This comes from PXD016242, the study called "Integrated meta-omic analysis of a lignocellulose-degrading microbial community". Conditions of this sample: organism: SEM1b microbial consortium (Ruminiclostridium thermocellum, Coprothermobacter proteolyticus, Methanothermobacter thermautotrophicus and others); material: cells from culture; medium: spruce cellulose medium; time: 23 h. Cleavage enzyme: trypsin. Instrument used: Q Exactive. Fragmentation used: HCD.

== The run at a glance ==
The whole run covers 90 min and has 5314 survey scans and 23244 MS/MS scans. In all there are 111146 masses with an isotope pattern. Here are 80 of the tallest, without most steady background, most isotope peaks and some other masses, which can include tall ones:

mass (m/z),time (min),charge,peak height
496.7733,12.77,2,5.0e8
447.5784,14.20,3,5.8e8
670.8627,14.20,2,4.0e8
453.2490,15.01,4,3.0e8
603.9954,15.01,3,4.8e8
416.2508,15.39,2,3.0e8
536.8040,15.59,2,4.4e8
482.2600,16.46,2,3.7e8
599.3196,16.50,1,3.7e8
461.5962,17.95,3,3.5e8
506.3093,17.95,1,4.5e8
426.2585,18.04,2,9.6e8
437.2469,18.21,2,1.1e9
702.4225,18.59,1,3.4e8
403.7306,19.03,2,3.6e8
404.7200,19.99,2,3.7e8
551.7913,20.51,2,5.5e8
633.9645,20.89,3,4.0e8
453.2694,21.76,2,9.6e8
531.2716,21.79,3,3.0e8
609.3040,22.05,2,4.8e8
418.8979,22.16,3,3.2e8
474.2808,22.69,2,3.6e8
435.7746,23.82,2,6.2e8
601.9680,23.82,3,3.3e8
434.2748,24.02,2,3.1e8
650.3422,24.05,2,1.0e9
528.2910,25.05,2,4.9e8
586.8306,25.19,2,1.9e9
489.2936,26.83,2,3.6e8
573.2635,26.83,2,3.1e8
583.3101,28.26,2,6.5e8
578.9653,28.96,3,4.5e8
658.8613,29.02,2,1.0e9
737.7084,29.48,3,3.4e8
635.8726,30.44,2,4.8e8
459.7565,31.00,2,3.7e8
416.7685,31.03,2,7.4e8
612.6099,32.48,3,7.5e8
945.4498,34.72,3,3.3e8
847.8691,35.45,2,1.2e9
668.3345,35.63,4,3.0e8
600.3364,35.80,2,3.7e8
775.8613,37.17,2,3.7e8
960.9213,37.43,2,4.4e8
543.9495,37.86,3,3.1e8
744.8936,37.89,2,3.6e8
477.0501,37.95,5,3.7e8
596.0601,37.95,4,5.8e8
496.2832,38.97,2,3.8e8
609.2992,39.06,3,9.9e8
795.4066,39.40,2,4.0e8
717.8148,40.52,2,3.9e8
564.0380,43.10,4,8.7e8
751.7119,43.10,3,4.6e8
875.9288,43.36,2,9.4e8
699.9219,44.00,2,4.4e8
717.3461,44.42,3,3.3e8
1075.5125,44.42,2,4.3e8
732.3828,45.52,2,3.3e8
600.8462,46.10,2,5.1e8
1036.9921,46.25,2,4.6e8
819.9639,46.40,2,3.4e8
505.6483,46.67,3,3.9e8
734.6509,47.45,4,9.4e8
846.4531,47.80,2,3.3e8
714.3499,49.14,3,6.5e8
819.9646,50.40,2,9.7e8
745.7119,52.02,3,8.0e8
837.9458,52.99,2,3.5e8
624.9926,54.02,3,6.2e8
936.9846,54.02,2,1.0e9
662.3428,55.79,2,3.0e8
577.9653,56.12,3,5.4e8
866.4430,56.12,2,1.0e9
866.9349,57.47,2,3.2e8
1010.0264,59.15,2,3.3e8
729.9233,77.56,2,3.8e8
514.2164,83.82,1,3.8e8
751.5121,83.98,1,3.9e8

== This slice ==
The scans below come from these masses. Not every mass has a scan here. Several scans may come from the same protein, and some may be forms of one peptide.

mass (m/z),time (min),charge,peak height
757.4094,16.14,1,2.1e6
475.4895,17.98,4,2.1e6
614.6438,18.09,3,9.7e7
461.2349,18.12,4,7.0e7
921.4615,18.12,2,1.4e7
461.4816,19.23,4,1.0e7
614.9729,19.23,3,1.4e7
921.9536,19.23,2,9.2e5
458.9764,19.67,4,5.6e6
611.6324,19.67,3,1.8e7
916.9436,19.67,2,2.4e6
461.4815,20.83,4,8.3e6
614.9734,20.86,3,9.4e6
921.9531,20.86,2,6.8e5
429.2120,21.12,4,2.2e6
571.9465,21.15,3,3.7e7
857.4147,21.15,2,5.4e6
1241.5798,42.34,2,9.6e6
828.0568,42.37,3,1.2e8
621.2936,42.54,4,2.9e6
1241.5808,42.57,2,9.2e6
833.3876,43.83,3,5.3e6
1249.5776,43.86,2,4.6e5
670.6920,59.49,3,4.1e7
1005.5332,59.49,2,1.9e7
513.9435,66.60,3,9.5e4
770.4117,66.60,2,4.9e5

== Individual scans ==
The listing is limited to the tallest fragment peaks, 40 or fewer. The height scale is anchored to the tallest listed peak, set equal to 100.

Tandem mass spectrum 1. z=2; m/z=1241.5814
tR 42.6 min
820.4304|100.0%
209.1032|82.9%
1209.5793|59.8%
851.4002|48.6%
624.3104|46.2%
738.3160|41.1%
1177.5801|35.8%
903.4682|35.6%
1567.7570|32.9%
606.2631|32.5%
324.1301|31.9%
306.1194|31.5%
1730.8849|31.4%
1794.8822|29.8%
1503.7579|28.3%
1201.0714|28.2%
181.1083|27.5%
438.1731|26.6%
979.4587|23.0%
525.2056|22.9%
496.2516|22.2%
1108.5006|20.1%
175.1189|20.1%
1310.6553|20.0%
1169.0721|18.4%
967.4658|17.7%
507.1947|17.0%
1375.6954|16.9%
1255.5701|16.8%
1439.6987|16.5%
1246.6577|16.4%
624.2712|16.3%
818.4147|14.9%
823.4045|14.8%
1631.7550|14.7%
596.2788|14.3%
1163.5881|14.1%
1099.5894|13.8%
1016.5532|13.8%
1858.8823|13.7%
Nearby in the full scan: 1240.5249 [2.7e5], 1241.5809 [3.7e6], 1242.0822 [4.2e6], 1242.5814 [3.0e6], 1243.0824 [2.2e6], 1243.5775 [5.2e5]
Annotation: 175.1189 y1, 181.1083 a2, 209.1032 b2, 306.1194 b3-H2O, 324.1301 b3, 438.1731 b4, 496.2516 y4, 507.1947 b5-H2O, 525.2056 b5, 596.2788 a6, 606.2631 b6-H2O, 624.2712 b6, 624.3104 y6, 738.3160 b7, 820.4304 y8, 823.4045 a8, 851.4002 b8, 903.4682 y9-CH4SO, 967.4658 y9, 979.4587 b9, 1016.5532 y10-CH4SO, 1108.5006 b10, 1163.5881 y11-CH4SO, 1209.5793 y11-H2O, 1255.5701 b11, 1310.6553 y12-CH4SO, 1439.6987 y13-CH4SO, 1567.7570 y14-CH4SO, 1631.7550 y14, 1794.8822 y16-CH4SO
Peptide call: HADNSVNIQEFM[Oxidation]IM[Oxidation]PVGASSFR
How sure: 99%
Protein: Enolase (eno, A3DBQ5, Acetivibrio thermocellus)

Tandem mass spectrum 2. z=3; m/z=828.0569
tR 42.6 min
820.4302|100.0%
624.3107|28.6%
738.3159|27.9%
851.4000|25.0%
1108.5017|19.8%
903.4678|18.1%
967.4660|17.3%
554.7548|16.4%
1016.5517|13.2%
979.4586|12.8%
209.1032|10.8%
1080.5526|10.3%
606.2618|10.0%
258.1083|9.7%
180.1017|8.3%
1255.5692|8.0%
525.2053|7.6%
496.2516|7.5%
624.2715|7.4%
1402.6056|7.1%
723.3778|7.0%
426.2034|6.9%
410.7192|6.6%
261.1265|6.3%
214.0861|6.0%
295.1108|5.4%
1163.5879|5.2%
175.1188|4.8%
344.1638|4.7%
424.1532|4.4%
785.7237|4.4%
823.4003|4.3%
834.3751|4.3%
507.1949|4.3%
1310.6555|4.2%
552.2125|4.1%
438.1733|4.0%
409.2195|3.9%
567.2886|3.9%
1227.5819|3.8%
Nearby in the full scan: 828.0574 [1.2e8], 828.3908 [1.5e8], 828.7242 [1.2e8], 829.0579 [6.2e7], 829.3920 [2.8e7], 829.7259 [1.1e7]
The same neutral mass as scan 1, at another charge and at about the same time. The peaks in common include that scan's b9, b10, b11, y1, y4, y6, y8 and y9.
Annotation: 175.1188 y1, 209.1032 b2, 258.1083 internal QE, 261.1265 internal M[Oxidation]I, 295.1108 internal FM[Oxidation], 344.1638 internal M[Oxidation]PV, 409.2195 y3, 410.7192 y8++, 424.1532 internal EFM[Oxidation], 426.2034 b8++, 438.1733 b4, 496.2516 y4, 507.1949 b5-H2O, 525.2053 b5, 552.2125 internal QEFM[Oxidation], 554.7548 b10++, 567.2886 y5, 606.2618 b6-H2O, 624.2715 b6, 624.3107 y6, 723.3778 y7, 738.3159 b7, 820.4302 y8, 823.4003 a8, 834.3751 b8-NH3, 851.4000 b8, 903.4678 y9-CH4SO, 967.4660 y9, 979.4586 b9, 1016.5517 y10-CH4SO, 1080.5526 y10, 1108.5017 b10, 1163.5879 y11-CH4SO, 1227.5819 y11, 1255.5692 b11, 1310.6555 y12-CH4SO, 1402.6056 b12
Peptide call: HADNSVNIQEFM[Oxidation]IM[Oxidation]PVGASSFR
How sure: 99%
Protein: Enolase (eno, A3DBQ5, Acetivibrio thermocellus)

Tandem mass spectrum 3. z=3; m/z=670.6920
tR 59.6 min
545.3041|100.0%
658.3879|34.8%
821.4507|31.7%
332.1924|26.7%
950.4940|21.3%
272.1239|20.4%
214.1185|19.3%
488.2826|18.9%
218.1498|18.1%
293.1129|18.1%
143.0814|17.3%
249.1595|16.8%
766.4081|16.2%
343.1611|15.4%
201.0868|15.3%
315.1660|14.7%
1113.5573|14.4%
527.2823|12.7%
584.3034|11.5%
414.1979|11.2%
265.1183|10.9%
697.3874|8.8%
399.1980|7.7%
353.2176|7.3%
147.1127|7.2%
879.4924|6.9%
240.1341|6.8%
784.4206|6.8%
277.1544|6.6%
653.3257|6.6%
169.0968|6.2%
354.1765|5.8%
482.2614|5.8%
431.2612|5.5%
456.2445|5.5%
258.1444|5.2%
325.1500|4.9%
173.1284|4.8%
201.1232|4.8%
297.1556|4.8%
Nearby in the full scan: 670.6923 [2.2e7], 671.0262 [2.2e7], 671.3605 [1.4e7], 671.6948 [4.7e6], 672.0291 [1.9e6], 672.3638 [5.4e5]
Annotation: 143.0814 b2, 147.1127 y1, 201.0868 internal AE, 201.1232 y2-NH3, 214.1185 b3, 218.1498 y2, 240.1341 internal GLS-H2O, 249.1595 internal LY-CO, 258.1444 internal GLS, 265.1183 internal YQ[Deamidated]-CO, 272.1239 internal AAE, 277.1544 internal LY, 293.1129 internal YQ[Deamidated], 315.1660 y3-NH3, 325.1500 b4-H2O, 332.1924 y3, 343.1611 b4, 414.1979 b5, 431.2612 y4, 488.2826 y5, 527.2823 b6, 545.3041 y6, 584.3034 b7, 658.3879 y7, 697.3874 b8, 766.4081 b9-H2O, 784.4206 b9, 821.4507 y8, 879.4924 b10-H2O, 950.4940 y9, 1113.5573 y10
Peptide call: AAAEALGLSLYQ[Deamidated]YIGGVNAK
How sure: 99%
Protein: Enolase (eno, A3DBQ5, Acetivibrio thermocellus)

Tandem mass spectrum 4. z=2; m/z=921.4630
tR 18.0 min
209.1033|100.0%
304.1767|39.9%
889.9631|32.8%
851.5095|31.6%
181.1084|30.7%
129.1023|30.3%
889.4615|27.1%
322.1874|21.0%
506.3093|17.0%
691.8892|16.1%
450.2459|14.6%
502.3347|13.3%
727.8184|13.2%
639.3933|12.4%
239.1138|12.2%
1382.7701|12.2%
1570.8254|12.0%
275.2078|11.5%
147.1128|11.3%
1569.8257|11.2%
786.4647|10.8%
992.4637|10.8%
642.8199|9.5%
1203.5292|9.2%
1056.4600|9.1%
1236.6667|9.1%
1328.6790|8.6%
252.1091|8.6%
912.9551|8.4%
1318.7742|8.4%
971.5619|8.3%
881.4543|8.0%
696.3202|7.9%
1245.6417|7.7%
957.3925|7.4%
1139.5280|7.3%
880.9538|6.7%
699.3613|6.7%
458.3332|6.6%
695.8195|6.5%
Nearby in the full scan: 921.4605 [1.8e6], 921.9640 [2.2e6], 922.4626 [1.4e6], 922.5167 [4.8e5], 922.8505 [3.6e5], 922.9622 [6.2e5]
Annotation: 129.1023 y1-H2O, 147.1128 y1, 181.1084 a2, 209.1033 b2, 252.1091 internal HN, 275.2078 y2, 304.1767 b3-H2O, 322.1874 b3, 450.2459 b4, 502.3347 y4, 639.3933 y5, 727.8184 b12++, 786.4647 y6, 889.4615 precursor-CH4SO++, 889.9631 precursor-CH4SO++ M+1, 912.9551 precursor-NH3++, 957.3925 b8, 992.4637 b9-CH4SO, 1056.4600 b9, 1139.5280 b10-CH4SO, 1203.5292 b10, 1245.6417 y10, 1328.6790 y11-CH4SO, 1569.8257 y13-CH4SO, 1570.8254 y13-CH4SO M+1
Peptide call: HALQM[Oxidation]C[Carbamidomethyl]AEVFHNLKK
How sure: 99%
Protein: Enolase (eno, A3DBQ5, Acetivibrio thermocellus)

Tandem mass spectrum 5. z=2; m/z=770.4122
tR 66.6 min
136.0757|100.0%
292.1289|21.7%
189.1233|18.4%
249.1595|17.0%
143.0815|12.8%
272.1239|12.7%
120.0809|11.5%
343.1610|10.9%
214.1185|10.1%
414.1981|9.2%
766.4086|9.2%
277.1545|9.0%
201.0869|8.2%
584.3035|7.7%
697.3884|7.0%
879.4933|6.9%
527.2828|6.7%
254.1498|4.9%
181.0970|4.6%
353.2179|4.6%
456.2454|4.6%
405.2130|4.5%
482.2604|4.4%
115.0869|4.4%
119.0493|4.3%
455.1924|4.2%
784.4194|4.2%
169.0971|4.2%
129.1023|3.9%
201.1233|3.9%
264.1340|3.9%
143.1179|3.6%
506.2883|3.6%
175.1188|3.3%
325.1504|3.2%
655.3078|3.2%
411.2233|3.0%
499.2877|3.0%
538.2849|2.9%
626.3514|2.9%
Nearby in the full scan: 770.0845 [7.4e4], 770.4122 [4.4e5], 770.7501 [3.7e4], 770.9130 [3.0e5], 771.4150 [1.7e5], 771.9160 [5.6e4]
Relative to scan 3, the neutral mass is about 470.24 Da lighter. Recurring here: that scan's b2, b3, b4, b5, b6, b7, b8 and b9.
Annotation: 115.0869 a2, 136.0757 Y immonium, 143.0815 b2, 189.1233 y2, 201.0869 internal AE, 201.1233 internal LS, 214.1185 b3, 249.1595 internal LY-CO, 264.1340 internal YQ-CO, 272.1239 internal AAE, 277.1545 internal LY, 292.1289 internal YQ, 325.1504 b4-H2O, 343.1610 b4, 405.2130 internal LYQ, 414.1981 b5, 455.1924 internal YQY, 499.2877 a6, 527.2828 b6, 584.3035 b7, 697.3884 b8, 766.4086 b9-H2O, 784.4194 b9, 879.4933 b10-H2O
Peptide call: AAAEALGLSLYQYIG
How sure: 99%
Protein: Enolase (eno, A3DBQ5, Acetivibrio thermocellus)

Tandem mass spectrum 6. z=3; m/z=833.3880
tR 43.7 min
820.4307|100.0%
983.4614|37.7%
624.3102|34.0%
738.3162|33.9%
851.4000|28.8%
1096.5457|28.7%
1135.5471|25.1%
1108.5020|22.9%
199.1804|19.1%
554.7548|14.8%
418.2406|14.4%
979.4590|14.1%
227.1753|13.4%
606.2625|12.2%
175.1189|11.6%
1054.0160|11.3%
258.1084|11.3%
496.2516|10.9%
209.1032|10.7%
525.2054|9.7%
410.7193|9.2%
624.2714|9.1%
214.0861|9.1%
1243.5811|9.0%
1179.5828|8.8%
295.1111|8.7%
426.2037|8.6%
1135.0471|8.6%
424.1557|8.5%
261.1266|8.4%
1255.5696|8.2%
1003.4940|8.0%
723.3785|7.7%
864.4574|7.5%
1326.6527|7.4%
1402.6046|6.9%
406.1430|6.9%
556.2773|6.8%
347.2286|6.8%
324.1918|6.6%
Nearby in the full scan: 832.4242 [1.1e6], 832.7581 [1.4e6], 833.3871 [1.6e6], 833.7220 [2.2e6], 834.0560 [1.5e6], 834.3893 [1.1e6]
Compared with scan 2, this peptide measures about 15.99 Da heavier. Recurring here: that scan's b11, b12, y1, y4, y6, y7, y8 and y8++. Moved by the same mass: that scan's y9 to 983.4614, y10 to 1096.5457, y11 to 1243.5811.
Annotation: 175.1189 y1, 209.1032 b2, 258.1084 internal QE, 261.1266 internal M[Oxidation]I, 295.1111 internal FM[Oxidation], 406.1430 internal EFM[Oxidation]-H2O, 410.7193 y8++, 424.1557 internal EFM[Oxidation], 426.2037 b8++, 496.2516 y4, 525.2054 b5, 554.7548 b10++, 606.2625 b6-H2O, 624.2714 b6, 624.3102 y6, 723.3785 y7, 738.3162 b7, 820.4307 y8, 851.4000 b8, 979.4590 b9, 983.4614 y9, 1096.5457 y10, 1108.5020 b10, 1179.5828 y11-CH4SO, 1243.5811 y11, 1255.5696 b11, 1326.6527 y12-CH4SO, 1402.6046 b12
Peptide call: HADNSVNIQEFM[Oxidation]IM[Dioxidation]PVGASSFR
How sure: 90%
Protein: Enolase (eno, A3DBQ5, Acetivibrio thermocellus)

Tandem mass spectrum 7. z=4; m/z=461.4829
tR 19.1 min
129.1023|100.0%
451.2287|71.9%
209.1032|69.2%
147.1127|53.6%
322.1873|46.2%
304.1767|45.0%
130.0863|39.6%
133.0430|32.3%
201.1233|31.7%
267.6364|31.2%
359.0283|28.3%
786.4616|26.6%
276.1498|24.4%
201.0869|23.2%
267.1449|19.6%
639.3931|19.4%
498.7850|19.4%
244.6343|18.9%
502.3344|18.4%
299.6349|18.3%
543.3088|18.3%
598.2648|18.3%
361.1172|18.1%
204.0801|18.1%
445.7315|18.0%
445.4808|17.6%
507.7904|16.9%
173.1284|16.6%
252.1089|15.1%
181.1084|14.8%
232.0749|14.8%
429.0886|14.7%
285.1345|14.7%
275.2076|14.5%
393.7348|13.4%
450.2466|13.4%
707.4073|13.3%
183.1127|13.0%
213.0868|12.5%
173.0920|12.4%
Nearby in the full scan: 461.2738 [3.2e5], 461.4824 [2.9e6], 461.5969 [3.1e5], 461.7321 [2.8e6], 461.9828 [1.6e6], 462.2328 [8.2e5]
Against scan 4, the neutral mass is about 0.99 Da heavier. The peaks in common include that scan's b2, b3, y1, y2, y4, y5 and y6. Shifted by that mass: that scan's b4 to 451.2287.
Annotation: 129.1023 y1-H2O, 130.0863 y1-NH3, 133.0430 C(cam) immonium, 147.1127 y1, 173.0920 internal AE-CO, 181.1084 a2, 201.0869 internal AE, 204.0801 internal C[Carbamidomethyl]A-CO, 209.1032 b2, 232.0749 internal C[Carbamidomethyl]A, 252.1089 internal HN, 275.2076 y2, 285.1345 internal FH, 299.6349 b5++, 304.1767 b3-H2O, 322.1873 b3, 361.1172 internal C[Carbamidomethyl]AE, 393.7348 y6++, 445.4808 precursor-CH4SO++++, 445.7315 precursor-CH4SO++++ M+1, 451.2287 b4, 498.7850 y8-H2O++, 502.3344 y4, 507.7904 y8++, 543.3088 y9++, 598.2648 b5, 639.3931 y5, 786.4616 y6
Peptide call: HALQ[Deamidated]M[Oxidation]C[Carbamidomethyl]AEVFHNLKK
How sure: 95%
Protein: Enolase (eno, A3DBQ5, Acetivibrio thermocellus)

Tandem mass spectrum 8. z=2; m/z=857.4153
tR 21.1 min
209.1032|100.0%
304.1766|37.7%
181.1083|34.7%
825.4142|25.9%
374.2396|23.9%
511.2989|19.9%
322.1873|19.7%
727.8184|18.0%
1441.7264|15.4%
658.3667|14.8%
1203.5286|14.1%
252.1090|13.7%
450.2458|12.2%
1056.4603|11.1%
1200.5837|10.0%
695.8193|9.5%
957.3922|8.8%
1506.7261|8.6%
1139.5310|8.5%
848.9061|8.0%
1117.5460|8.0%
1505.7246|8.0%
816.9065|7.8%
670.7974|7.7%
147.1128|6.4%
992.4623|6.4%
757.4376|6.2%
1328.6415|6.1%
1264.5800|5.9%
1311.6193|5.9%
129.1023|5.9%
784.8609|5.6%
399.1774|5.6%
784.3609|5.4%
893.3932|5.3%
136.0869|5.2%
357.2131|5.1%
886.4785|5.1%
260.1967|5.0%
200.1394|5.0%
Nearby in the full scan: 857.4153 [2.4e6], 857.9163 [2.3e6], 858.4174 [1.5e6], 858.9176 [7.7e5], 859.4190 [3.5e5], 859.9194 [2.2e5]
Against scan 4, the neutral mass is about 128.10 Da lighter. Recurring here: that scan's b2, b3, b4, b8, b9, b10, b12++ and y1. Moved by the same mass: that scan's y4 to 374.2396 (y3 here), y5 to 511.2989 (y4 here), y6 to 658.3667 (y5 here), y10 to 1117.5460 (y9 here).
Annotation: 129.1023 y1-H2O, 147.1128 y1, 181.1083 a2, 209.1032 b2, 252.1090 internal HN, 260.1967 y2, 304.1766 b3-H2O, 322.1873 b3, 357.2131 y3-NH3, 374.2396 y3, 399.1774 internal FHN, 450.2458 b4, 511.2989 y4, 658.3667 y5, 670.7974 b11++, 727.8184 b12++, 757.4376 y6, 784.3609 b13++, 784.8609 b13++ M+1, 825.4142 precursor-CH4SO++, 848.9061 precursor-NH3++, 886.4785 y7, 893.3932 b8-CH4SO, 957.3922 b8, 992.4623 b9-CH4SO, 1056.4603 b9, 1117.5460 y9, 1139.5310 b10-CH4SO, 1200.5837 y10-CH4SO, 1203.5286 b10, 1264.5800 y10, 1328.6415 y11-CH4SO, 1441.7264 y12-CH4SO, 1505.7246 y12, 1506.7261 y12 M+1
Peptide call: HALQM[Oxidation]C[Carbamidomethyl]AEVFHNLK
How sure: 99%
Protein: Enolase (eno, A3DBQ5, Acetivibrio thermocellus)

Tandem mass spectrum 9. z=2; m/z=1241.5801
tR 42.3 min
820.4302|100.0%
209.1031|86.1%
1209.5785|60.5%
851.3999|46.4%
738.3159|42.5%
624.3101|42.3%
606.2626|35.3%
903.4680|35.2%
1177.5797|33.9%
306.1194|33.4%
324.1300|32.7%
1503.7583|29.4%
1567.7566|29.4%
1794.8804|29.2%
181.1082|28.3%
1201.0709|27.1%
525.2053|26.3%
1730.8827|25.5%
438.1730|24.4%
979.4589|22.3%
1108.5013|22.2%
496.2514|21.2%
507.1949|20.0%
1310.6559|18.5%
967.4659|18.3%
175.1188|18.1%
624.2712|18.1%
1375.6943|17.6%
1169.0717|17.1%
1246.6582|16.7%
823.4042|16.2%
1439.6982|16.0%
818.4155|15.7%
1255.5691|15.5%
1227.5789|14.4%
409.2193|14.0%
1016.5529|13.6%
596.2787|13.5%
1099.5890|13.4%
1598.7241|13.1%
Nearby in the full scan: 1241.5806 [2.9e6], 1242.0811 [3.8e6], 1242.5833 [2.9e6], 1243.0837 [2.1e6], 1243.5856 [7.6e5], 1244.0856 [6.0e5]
The same precursor as scan 1 and at about the same time. The peaks in common include that scan's b9, b10, b11, y1, y4, y6, y8 and y9.
Annotation: 175.1188 y1, 181.1082 a2, 209.1031 b2, 306.1194 b3-H2O, 324.1300 b3, 409.2193 y3, 438.1730 b4, 496.2514 y4, 507.1949 b5-H2O, 525.2053 b5, 596.2787 a6, 606.2626 b6-H2O, 624.2712 b6, 624.3101 y6, 738.3159 b7, 820.4302 y8, 823.4042 a8, 851.3999 b8, 903.4680 y9-CH4SO, 967.4659 y9, 979.4589 b9, 1016.5529 y10-CH4SO, 1108.5013 b10, 1209.5785 y11-H2O, 1227.5789 y11, 1255.5691 b11, 1310.6559 y12-CH4SO, 1439.6982 y13-CH4SO, 1567.7566 y14-CH4SO, 1598.7241 b14-CH4SO, 1794.8804 y16-CH4SO
Peptide call: HADNSVNIQEFM[Oxidation]IM[Oxidation]PVGASSFR
How sure: 99%
Protein: Enolase (eno, A3DBQ5, Acetivibrio thermocellus)

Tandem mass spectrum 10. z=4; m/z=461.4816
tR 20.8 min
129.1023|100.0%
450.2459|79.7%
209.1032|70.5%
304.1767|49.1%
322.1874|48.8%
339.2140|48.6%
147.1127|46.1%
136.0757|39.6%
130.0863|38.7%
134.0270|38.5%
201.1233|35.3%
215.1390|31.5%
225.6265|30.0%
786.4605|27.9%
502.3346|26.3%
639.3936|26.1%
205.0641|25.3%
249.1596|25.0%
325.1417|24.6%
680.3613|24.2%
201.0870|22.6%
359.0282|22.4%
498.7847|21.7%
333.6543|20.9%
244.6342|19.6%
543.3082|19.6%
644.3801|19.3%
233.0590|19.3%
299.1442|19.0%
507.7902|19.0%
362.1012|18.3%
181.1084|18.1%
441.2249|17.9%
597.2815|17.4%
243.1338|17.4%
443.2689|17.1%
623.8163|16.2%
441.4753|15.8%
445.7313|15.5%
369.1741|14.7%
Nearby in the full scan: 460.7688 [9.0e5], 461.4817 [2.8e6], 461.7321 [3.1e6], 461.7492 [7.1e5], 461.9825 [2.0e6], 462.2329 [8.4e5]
Annotation: 129.1023 y1-H2O, 130.0863 y1-NH3, 147.1127 y1, 181.1084 a2, 201.0870 internal AE, 209.1032 b2, 225.6265 b4++, 299.1442 b5++, 304.1767 b3-H2O, 322.1874 b3, 443.2689 y7++, 450.2459 b4, 498.7847 y8-H2O++, 502.3346 y4, 507.7902 y8++, 543.3082 y9++, 597.2815 b5, 639.3936 y5, 786.4605 y6
Peptide call: HALQM[Oxidation]C[Carbamidomethyl]AEVFHNLKK at M+1
How sure: 90%
Protein: Enolase (eno, A3DBQ5, Acetivibrio thermocellus)

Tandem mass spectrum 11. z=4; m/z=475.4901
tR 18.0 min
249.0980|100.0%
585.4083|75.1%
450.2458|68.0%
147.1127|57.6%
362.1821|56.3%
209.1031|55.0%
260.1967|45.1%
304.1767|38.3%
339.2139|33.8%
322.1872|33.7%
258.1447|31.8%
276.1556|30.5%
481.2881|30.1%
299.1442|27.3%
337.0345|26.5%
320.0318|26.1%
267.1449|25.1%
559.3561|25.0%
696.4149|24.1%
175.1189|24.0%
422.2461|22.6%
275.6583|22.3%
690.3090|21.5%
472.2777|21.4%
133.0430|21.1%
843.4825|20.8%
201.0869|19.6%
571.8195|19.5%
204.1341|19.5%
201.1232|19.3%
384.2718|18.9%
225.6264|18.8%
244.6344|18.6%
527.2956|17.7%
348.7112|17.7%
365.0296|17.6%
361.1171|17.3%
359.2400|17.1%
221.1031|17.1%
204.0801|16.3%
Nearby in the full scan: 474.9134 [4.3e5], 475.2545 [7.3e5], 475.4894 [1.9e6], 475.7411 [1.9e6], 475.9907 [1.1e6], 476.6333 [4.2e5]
Against scan 4, this peptide measures about 57.02 Da heavier. Recurring here: scan 4's b2, b3, b4 and y1. Moved by the same mass: scan 4's y4 to 559.3561, y5 to 696.4149, y6 to 843.4825.
Annotation: 133.0430 C(cam) immonium, 147.1127 y1, 209.1031 b2, 225.6264 b4++, 299.1442 b5++, 304.1767 b3-H2O, 322.1872 b3, 348.7112 y5++, 361.1171 internal C[Carbamidomethyl]AE, 422.2461 y6++, 450.2458 b4, 527.2956 y8-H2O++, 559.3561 y4, 571.8195 y9++, 696.4149 y5, 843.4825 y6
Peptide call: HALQM[Oxidation]C[Carbamidomethyl]AEVFHNLK[Carbamidomethyl]K
How sure: 60%
Next best: HALQM[Oxidation]C[Carbamidomethyl]AEVFHNLKK[Carbamidomethyl] - 10%
The peaks do not settle the modification site.
Protein: Enolase (eno, A3DBQ5, Acetivibrio thermocellus), if the peptide is right

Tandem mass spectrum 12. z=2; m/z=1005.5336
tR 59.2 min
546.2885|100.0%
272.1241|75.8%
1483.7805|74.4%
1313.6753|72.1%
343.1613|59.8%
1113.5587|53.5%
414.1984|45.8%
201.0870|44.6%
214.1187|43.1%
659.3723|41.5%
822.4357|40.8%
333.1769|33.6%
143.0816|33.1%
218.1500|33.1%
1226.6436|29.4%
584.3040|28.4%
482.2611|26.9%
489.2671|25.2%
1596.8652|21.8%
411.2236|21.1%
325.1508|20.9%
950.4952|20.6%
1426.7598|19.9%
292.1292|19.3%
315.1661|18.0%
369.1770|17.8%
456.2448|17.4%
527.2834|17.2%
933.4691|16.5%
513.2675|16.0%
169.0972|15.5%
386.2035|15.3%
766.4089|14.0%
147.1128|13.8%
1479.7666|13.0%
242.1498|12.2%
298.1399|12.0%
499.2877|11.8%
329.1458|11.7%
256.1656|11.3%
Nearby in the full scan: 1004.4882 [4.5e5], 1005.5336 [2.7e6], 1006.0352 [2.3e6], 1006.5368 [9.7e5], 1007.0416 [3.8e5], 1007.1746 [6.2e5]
Same neutral mass as scan 3, at another charge and at about the same time. A modification may sit on another residue here, which would move the fragments between the two sites. Recurring here: that scan's b4, b5, b6, b7, y1, y2, y9 and y10.
Annotation: 143.0816 b2, 147.1128 y1, 201.0870 internal AE, 214.1187 b3, 218.1500 y2, 242.1498 internal ALG, 272.1241 internal AAE, 292.1292 internal YQ, 315.1661 y3-H2O, 325.1508 b4-H2O, 329.1458 internal GGVN[Deamidated], 333.1769 y3, 343.1613 b4, 386.2035 a5, 414.1984 b5, 489.2671 y5, 499.2877 a6, 527.2834 b6, 546.2885 y6, 584.3040 b7, 659.3723 y7, 766.4089 b9-H2O, 822.4357 y8, 933.4691 y9-NH3, 950.4952 y9, 1113.5587 y10, 1226.6436 y11, 1313.6753 y12, 1426.7598 y13, 1483.7805 y14, 1596.8652 y15
Peptide call: AAAEALGLSLYQYIGGVN[Deamidated]AK
How sure: 99%
Protein: Enolase (eno, A3DBQ5, Acetivibrio thermocellus)

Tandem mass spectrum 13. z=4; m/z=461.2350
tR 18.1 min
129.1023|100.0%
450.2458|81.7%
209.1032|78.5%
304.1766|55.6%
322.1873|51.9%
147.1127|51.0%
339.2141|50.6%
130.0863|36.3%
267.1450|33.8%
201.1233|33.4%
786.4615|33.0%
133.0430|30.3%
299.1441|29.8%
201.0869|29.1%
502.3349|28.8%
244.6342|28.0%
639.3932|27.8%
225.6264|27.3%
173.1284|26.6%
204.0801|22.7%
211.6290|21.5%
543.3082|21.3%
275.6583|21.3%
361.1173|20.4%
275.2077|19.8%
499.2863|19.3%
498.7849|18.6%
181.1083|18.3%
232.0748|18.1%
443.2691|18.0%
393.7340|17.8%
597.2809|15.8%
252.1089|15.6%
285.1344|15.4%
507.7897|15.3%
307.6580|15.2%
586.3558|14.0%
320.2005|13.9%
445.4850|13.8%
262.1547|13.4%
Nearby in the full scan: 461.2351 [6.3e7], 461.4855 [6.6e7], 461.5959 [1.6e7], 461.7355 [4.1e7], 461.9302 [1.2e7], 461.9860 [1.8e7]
The same neutral mass as scan 4, in a different charge state and at about the same time. The peaks in common include that scan's b2, b3, b4, y1, y2, y4, y5 and y6.
Annotation: 129.1023 y1-H2O, 130.0863 y1-NH3, 133.0430 C(cam) immonium, 147.1127 y1, 181.1083 a2, 201.0869 internal AE, 204.0801 internal C[Carbamidomethyl]A-CO, 209.1032 b2, 225.6264 b4++, 232.0748 internal C[Carbamidomethyl]A, 252.1089 internal HN, 275.2077 y2, 285.1344 internal FH, 299.1441 b5++, 304.1766 b3-H2O, 320.2005 y5++, 322.1873 b3, 361.1173 internal C[Carbamidomethyl]AE, 393.7340 y6++, 443.2691 y7++, 450.2458 b4, 498.7849 y8-H2O++, 499.2863 y8-H2O++ M+1, 502.3349 y4, 507.7897 y8++, 543.3082 y9++, 597.2809 b5, 639.3932 y5, 786.4615 y6
Peptide call: HALQM[Oxidation]C[Carbamidomethyl]AEVFHNLKK
How sure: 99%
Protein: Enolase (eno, A3DBQ5, Acetivibrio thermocellus)

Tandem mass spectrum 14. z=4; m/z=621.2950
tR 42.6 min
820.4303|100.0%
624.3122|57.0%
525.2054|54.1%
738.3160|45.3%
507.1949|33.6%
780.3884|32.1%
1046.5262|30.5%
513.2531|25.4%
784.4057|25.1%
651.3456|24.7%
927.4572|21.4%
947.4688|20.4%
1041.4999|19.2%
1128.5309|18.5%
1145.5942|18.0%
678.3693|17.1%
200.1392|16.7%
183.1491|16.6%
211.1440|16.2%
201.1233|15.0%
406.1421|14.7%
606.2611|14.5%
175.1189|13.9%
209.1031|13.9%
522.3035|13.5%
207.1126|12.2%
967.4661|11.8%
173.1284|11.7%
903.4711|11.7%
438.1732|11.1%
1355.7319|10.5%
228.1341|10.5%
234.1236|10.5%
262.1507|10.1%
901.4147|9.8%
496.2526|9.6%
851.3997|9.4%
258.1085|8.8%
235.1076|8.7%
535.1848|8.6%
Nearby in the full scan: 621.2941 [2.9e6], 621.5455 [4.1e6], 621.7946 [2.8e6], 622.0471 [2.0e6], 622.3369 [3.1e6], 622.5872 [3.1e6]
Same neutral mass as scan 2, at another charge and at about the same time. The peaks in common include scan 2's b5, b7, b8, y1, y4, y6, y8 and y9.
Annotation: 175.1189 y1, 200.1392 internal NI-CO, 207.1126 internal SF-CO, 209.1031 b2, 228.1341 internal NI, 235.1076 internal SF, 258.1085 internal QE, 438.1732 b4, 496.2526 y4, 507.1949 b5-H2O, 525.2054 b5, 606.2611 b6-H2O, 624.3122 y6, 738.3160 b7, 820.4303 y8, 851.3997 b8, 903.4711 y9-CH4SO, 967.4661 y9, 1128.5309 y20-H2O++
Peptide call: HADNSVNIQEFM[Oxidation]IM[Oxidation]PVGASSFR
How sure: 90%
Protein: Enolase (eno, A3DBQ5, Acetivibrio thermocellus)

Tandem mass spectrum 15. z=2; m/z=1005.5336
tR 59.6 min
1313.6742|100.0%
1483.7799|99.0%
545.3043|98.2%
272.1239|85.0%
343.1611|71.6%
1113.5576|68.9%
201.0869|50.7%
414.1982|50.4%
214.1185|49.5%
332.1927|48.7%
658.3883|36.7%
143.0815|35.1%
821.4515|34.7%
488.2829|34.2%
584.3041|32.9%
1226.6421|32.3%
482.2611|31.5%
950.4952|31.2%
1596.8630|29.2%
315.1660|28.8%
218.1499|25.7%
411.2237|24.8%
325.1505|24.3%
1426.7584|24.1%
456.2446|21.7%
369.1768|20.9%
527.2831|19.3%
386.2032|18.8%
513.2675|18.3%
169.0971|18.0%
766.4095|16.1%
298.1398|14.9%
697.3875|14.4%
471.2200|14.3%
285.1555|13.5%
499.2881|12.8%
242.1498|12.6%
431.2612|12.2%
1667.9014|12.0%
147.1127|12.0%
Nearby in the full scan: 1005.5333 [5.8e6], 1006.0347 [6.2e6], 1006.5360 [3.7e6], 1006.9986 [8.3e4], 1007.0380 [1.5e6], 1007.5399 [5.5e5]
The same precursor as scan 12 and at about the same time. A modification may sit on another residue here, which would move the fragments between the two sites. Shared peaks include scan 12's y2, y9, y10, y11, y12, y13, y14 and y15.
Annotation: 143.0815 b2, 147.1127 y1, 201.0869 internal AE, 214.1185 b3, 218.1499 y2, 242.1498 internal ALG, 272.1239 internal AAE, 285.1555 internal VNA, 315.1660 y3-NH3, 325.1505 b4-H2O, 332.1927 y3, 343.1611 b4, 386.2032 a5, 414.1982 b5, 431.2612 y4, 488.2829 y5, 499.2881 a6, 527.2831 b6, 545.3043 y6, 584.3041 b7, 658.3883 y7, 697.3875 b8, 766.4095 b9-H2O, 821.4515 y8, 950.4952 y9, 1113.5576 y10, 1226.6421 y11, 1313.6742 y12, 1426.7584 y13, 1483.7799 y14, 1596.8630 y15, 1667.9014 y16
Peptide call: AAAEALGLSLYQ[Deamidated]YIGGVNAK
How sure: 99%
Protein: Enolase (eno, A3DBQ5, Acetivibrio thermocellus)

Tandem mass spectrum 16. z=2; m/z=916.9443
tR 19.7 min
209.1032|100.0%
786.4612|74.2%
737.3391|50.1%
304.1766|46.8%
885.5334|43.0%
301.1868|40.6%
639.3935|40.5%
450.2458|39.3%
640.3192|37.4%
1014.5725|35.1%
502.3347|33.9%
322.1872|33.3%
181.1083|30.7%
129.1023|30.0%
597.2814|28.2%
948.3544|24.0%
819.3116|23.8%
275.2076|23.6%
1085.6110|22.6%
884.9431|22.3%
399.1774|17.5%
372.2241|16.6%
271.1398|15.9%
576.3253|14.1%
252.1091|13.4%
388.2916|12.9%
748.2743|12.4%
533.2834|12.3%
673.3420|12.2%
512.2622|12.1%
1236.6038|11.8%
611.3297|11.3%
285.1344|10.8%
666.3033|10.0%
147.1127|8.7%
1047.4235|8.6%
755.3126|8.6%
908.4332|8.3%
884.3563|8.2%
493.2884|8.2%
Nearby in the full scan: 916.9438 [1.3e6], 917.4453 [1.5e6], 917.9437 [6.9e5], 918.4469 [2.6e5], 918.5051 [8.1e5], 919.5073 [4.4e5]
Compared with scan 13, the neutral mass is about 9.04 Da lighter. Shared peaks include that scan's b3, b4, b5, y1, y2, y4, y5 and y6.
Annotation: 129.1023 y1-H2O, 147.1127 y1, 181.1083 a2, 209.1032 b2, 252.1091 internal HN, 275.2076 y2, 285.1344 internal FH, 304.1766 b3-H2O, 322.1872 b3, 388.2916 y3, 399.1774 internal FHN, 450.2458 b4, 493.2884 internal HNLK, 502.3347 y4, 512.2622 internal FHNL, 533.2834 b5-CH4SO, 597.2814 b5, 639.3935 y5, 748.2743 b6, 755.3126 b7-CH4SO, 786.4612 y6, 819.3116 b7, 884.3563 b8-CH4SO, 884.9431 precursor-CH4SO++, 885.5334 y7, 908.4332 precursor-NH3++, 948.3544 b8, 1014.5725 y8, 1047.4235 b9, 1085.6110 y9, 1236.6038 y10
Peptide call: HALQM[Oxidation]C[Trioxidation]AEVFHNLKK
How sure: 90%
Protein: Enolase (eno, A3DBQ5, Acetivibrio thermocellus)

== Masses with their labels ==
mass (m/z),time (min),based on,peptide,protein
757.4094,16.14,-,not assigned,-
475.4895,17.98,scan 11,HALQM[Oxidation]C[Carbamidomethyl]AEVFHNLK[Carbamidomethyl]K (uncertain),"eno, if the peptide is right"
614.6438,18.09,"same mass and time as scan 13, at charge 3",HALQM[Oxidation]C[Carbamidomethyl]AEVFHNLKK,eno
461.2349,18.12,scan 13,HALQM[Oxidation]C[Carbamidomethyl]AEVFHNLKK,eno
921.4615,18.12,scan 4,HALQM[Oxidation]C[Carbamidomethyl]AEVFHNLKK,eno
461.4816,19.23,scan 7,HALQ[Deamidated]M[Oxidation]C[Carbamidomethyl]AEVFHNLKK,eno
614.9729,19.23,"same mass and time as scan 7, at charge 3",HALQ[Deamidated]M[Oxidation]C[Carbamidomethyl]AEVFHNLKK,eno
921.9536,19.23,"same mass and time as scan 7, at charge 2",HALQ[Deamidated]M[Oxidation]C[Carbamidomethyl]AEVFHNLKK,eno
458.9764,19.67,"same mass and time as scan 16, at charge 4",HALQM[Oxidation]C[Trioxidation]AEVFHNLKK,eno
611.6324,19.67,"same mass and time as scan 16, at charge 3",HALQM[Oxidation]C[Trioxidation]AEVFHNLKK,eno
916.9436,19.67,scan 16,HALQM[Oxidation]C[Trioxidation]AEVFHNLKK,eno
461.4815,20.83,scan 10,HALQM[Oxidation]C[Carbamidomethyl]AEVFHNLKK at M+1,eno
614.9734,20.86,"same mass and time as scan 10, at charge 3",HALQM[Oxidation]C[Carbamidomethyl]AEVFHNLKK at M+1,eno
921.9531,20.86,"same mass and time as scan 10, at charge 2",HALQM[Oxidation]C[Carbamidomethyl]AEVFHNLKK at M+1,eno
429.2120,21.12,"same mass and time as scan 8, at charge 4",HALQM[Oxidation]C[Carbamidomethyl]AEVFHNLK,eno
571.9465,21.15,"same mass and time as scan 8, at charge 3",HALQM[Oxidation]C[Carbamidomethyl]AEVFHNLK,eno
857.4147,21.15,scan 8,HALQM[Oxidation]C[Carbamidomethyl]AEVFHNLK,eno
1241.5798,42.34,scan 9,HADNSVNIQEFM[Oxidation]IM[Oxidation]PVGASSFR,eno
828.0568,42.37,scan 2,HADNSVNIQEFM[Oxidation]IM[Oxidation]PVGASSFR,eno
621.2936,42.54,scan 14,HADNSVNIQEFM[Oxidation]IM[Oxidation]PVGASSFR,eno
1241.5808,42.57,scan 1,HADNSVNIQEFM[Oxidation]IM[Oxidation]PVGASSFR,eno
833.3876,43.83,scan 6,HADNSVNIQEFM[Oxidation]IM[Dioxidation]PVGASSFR,eno
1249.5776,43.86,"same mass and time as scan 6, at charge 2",HADNSVNIQEFM[Oxidation]IM[Dioxidation]PVGASSFR,eno
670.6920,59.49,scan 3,AAAEALGLSLYQ[Deamidated]YIGGVNAK,eno
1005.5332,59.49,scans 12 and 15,AAAEALGLSLYQ[Deamidated]YIGGVNAK,eno
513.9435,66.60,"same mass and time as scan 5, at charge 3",AAAEALGLSLYQYIG,eno
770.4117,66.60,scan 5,AAAEALGLSLYQYIG,eno

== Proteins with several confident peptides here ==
- Scans 1, 2, 3, 4, 5, 6, 7, 8, 9, 10, 12, 13, 14, 15 and 16: 5 peptides of Enolase (eno, A3DBQ5, Acetivibrio thermocellus). These scans cover residues 124-143 and 158-194 of its 433 residues. Scan 11 may belong here too.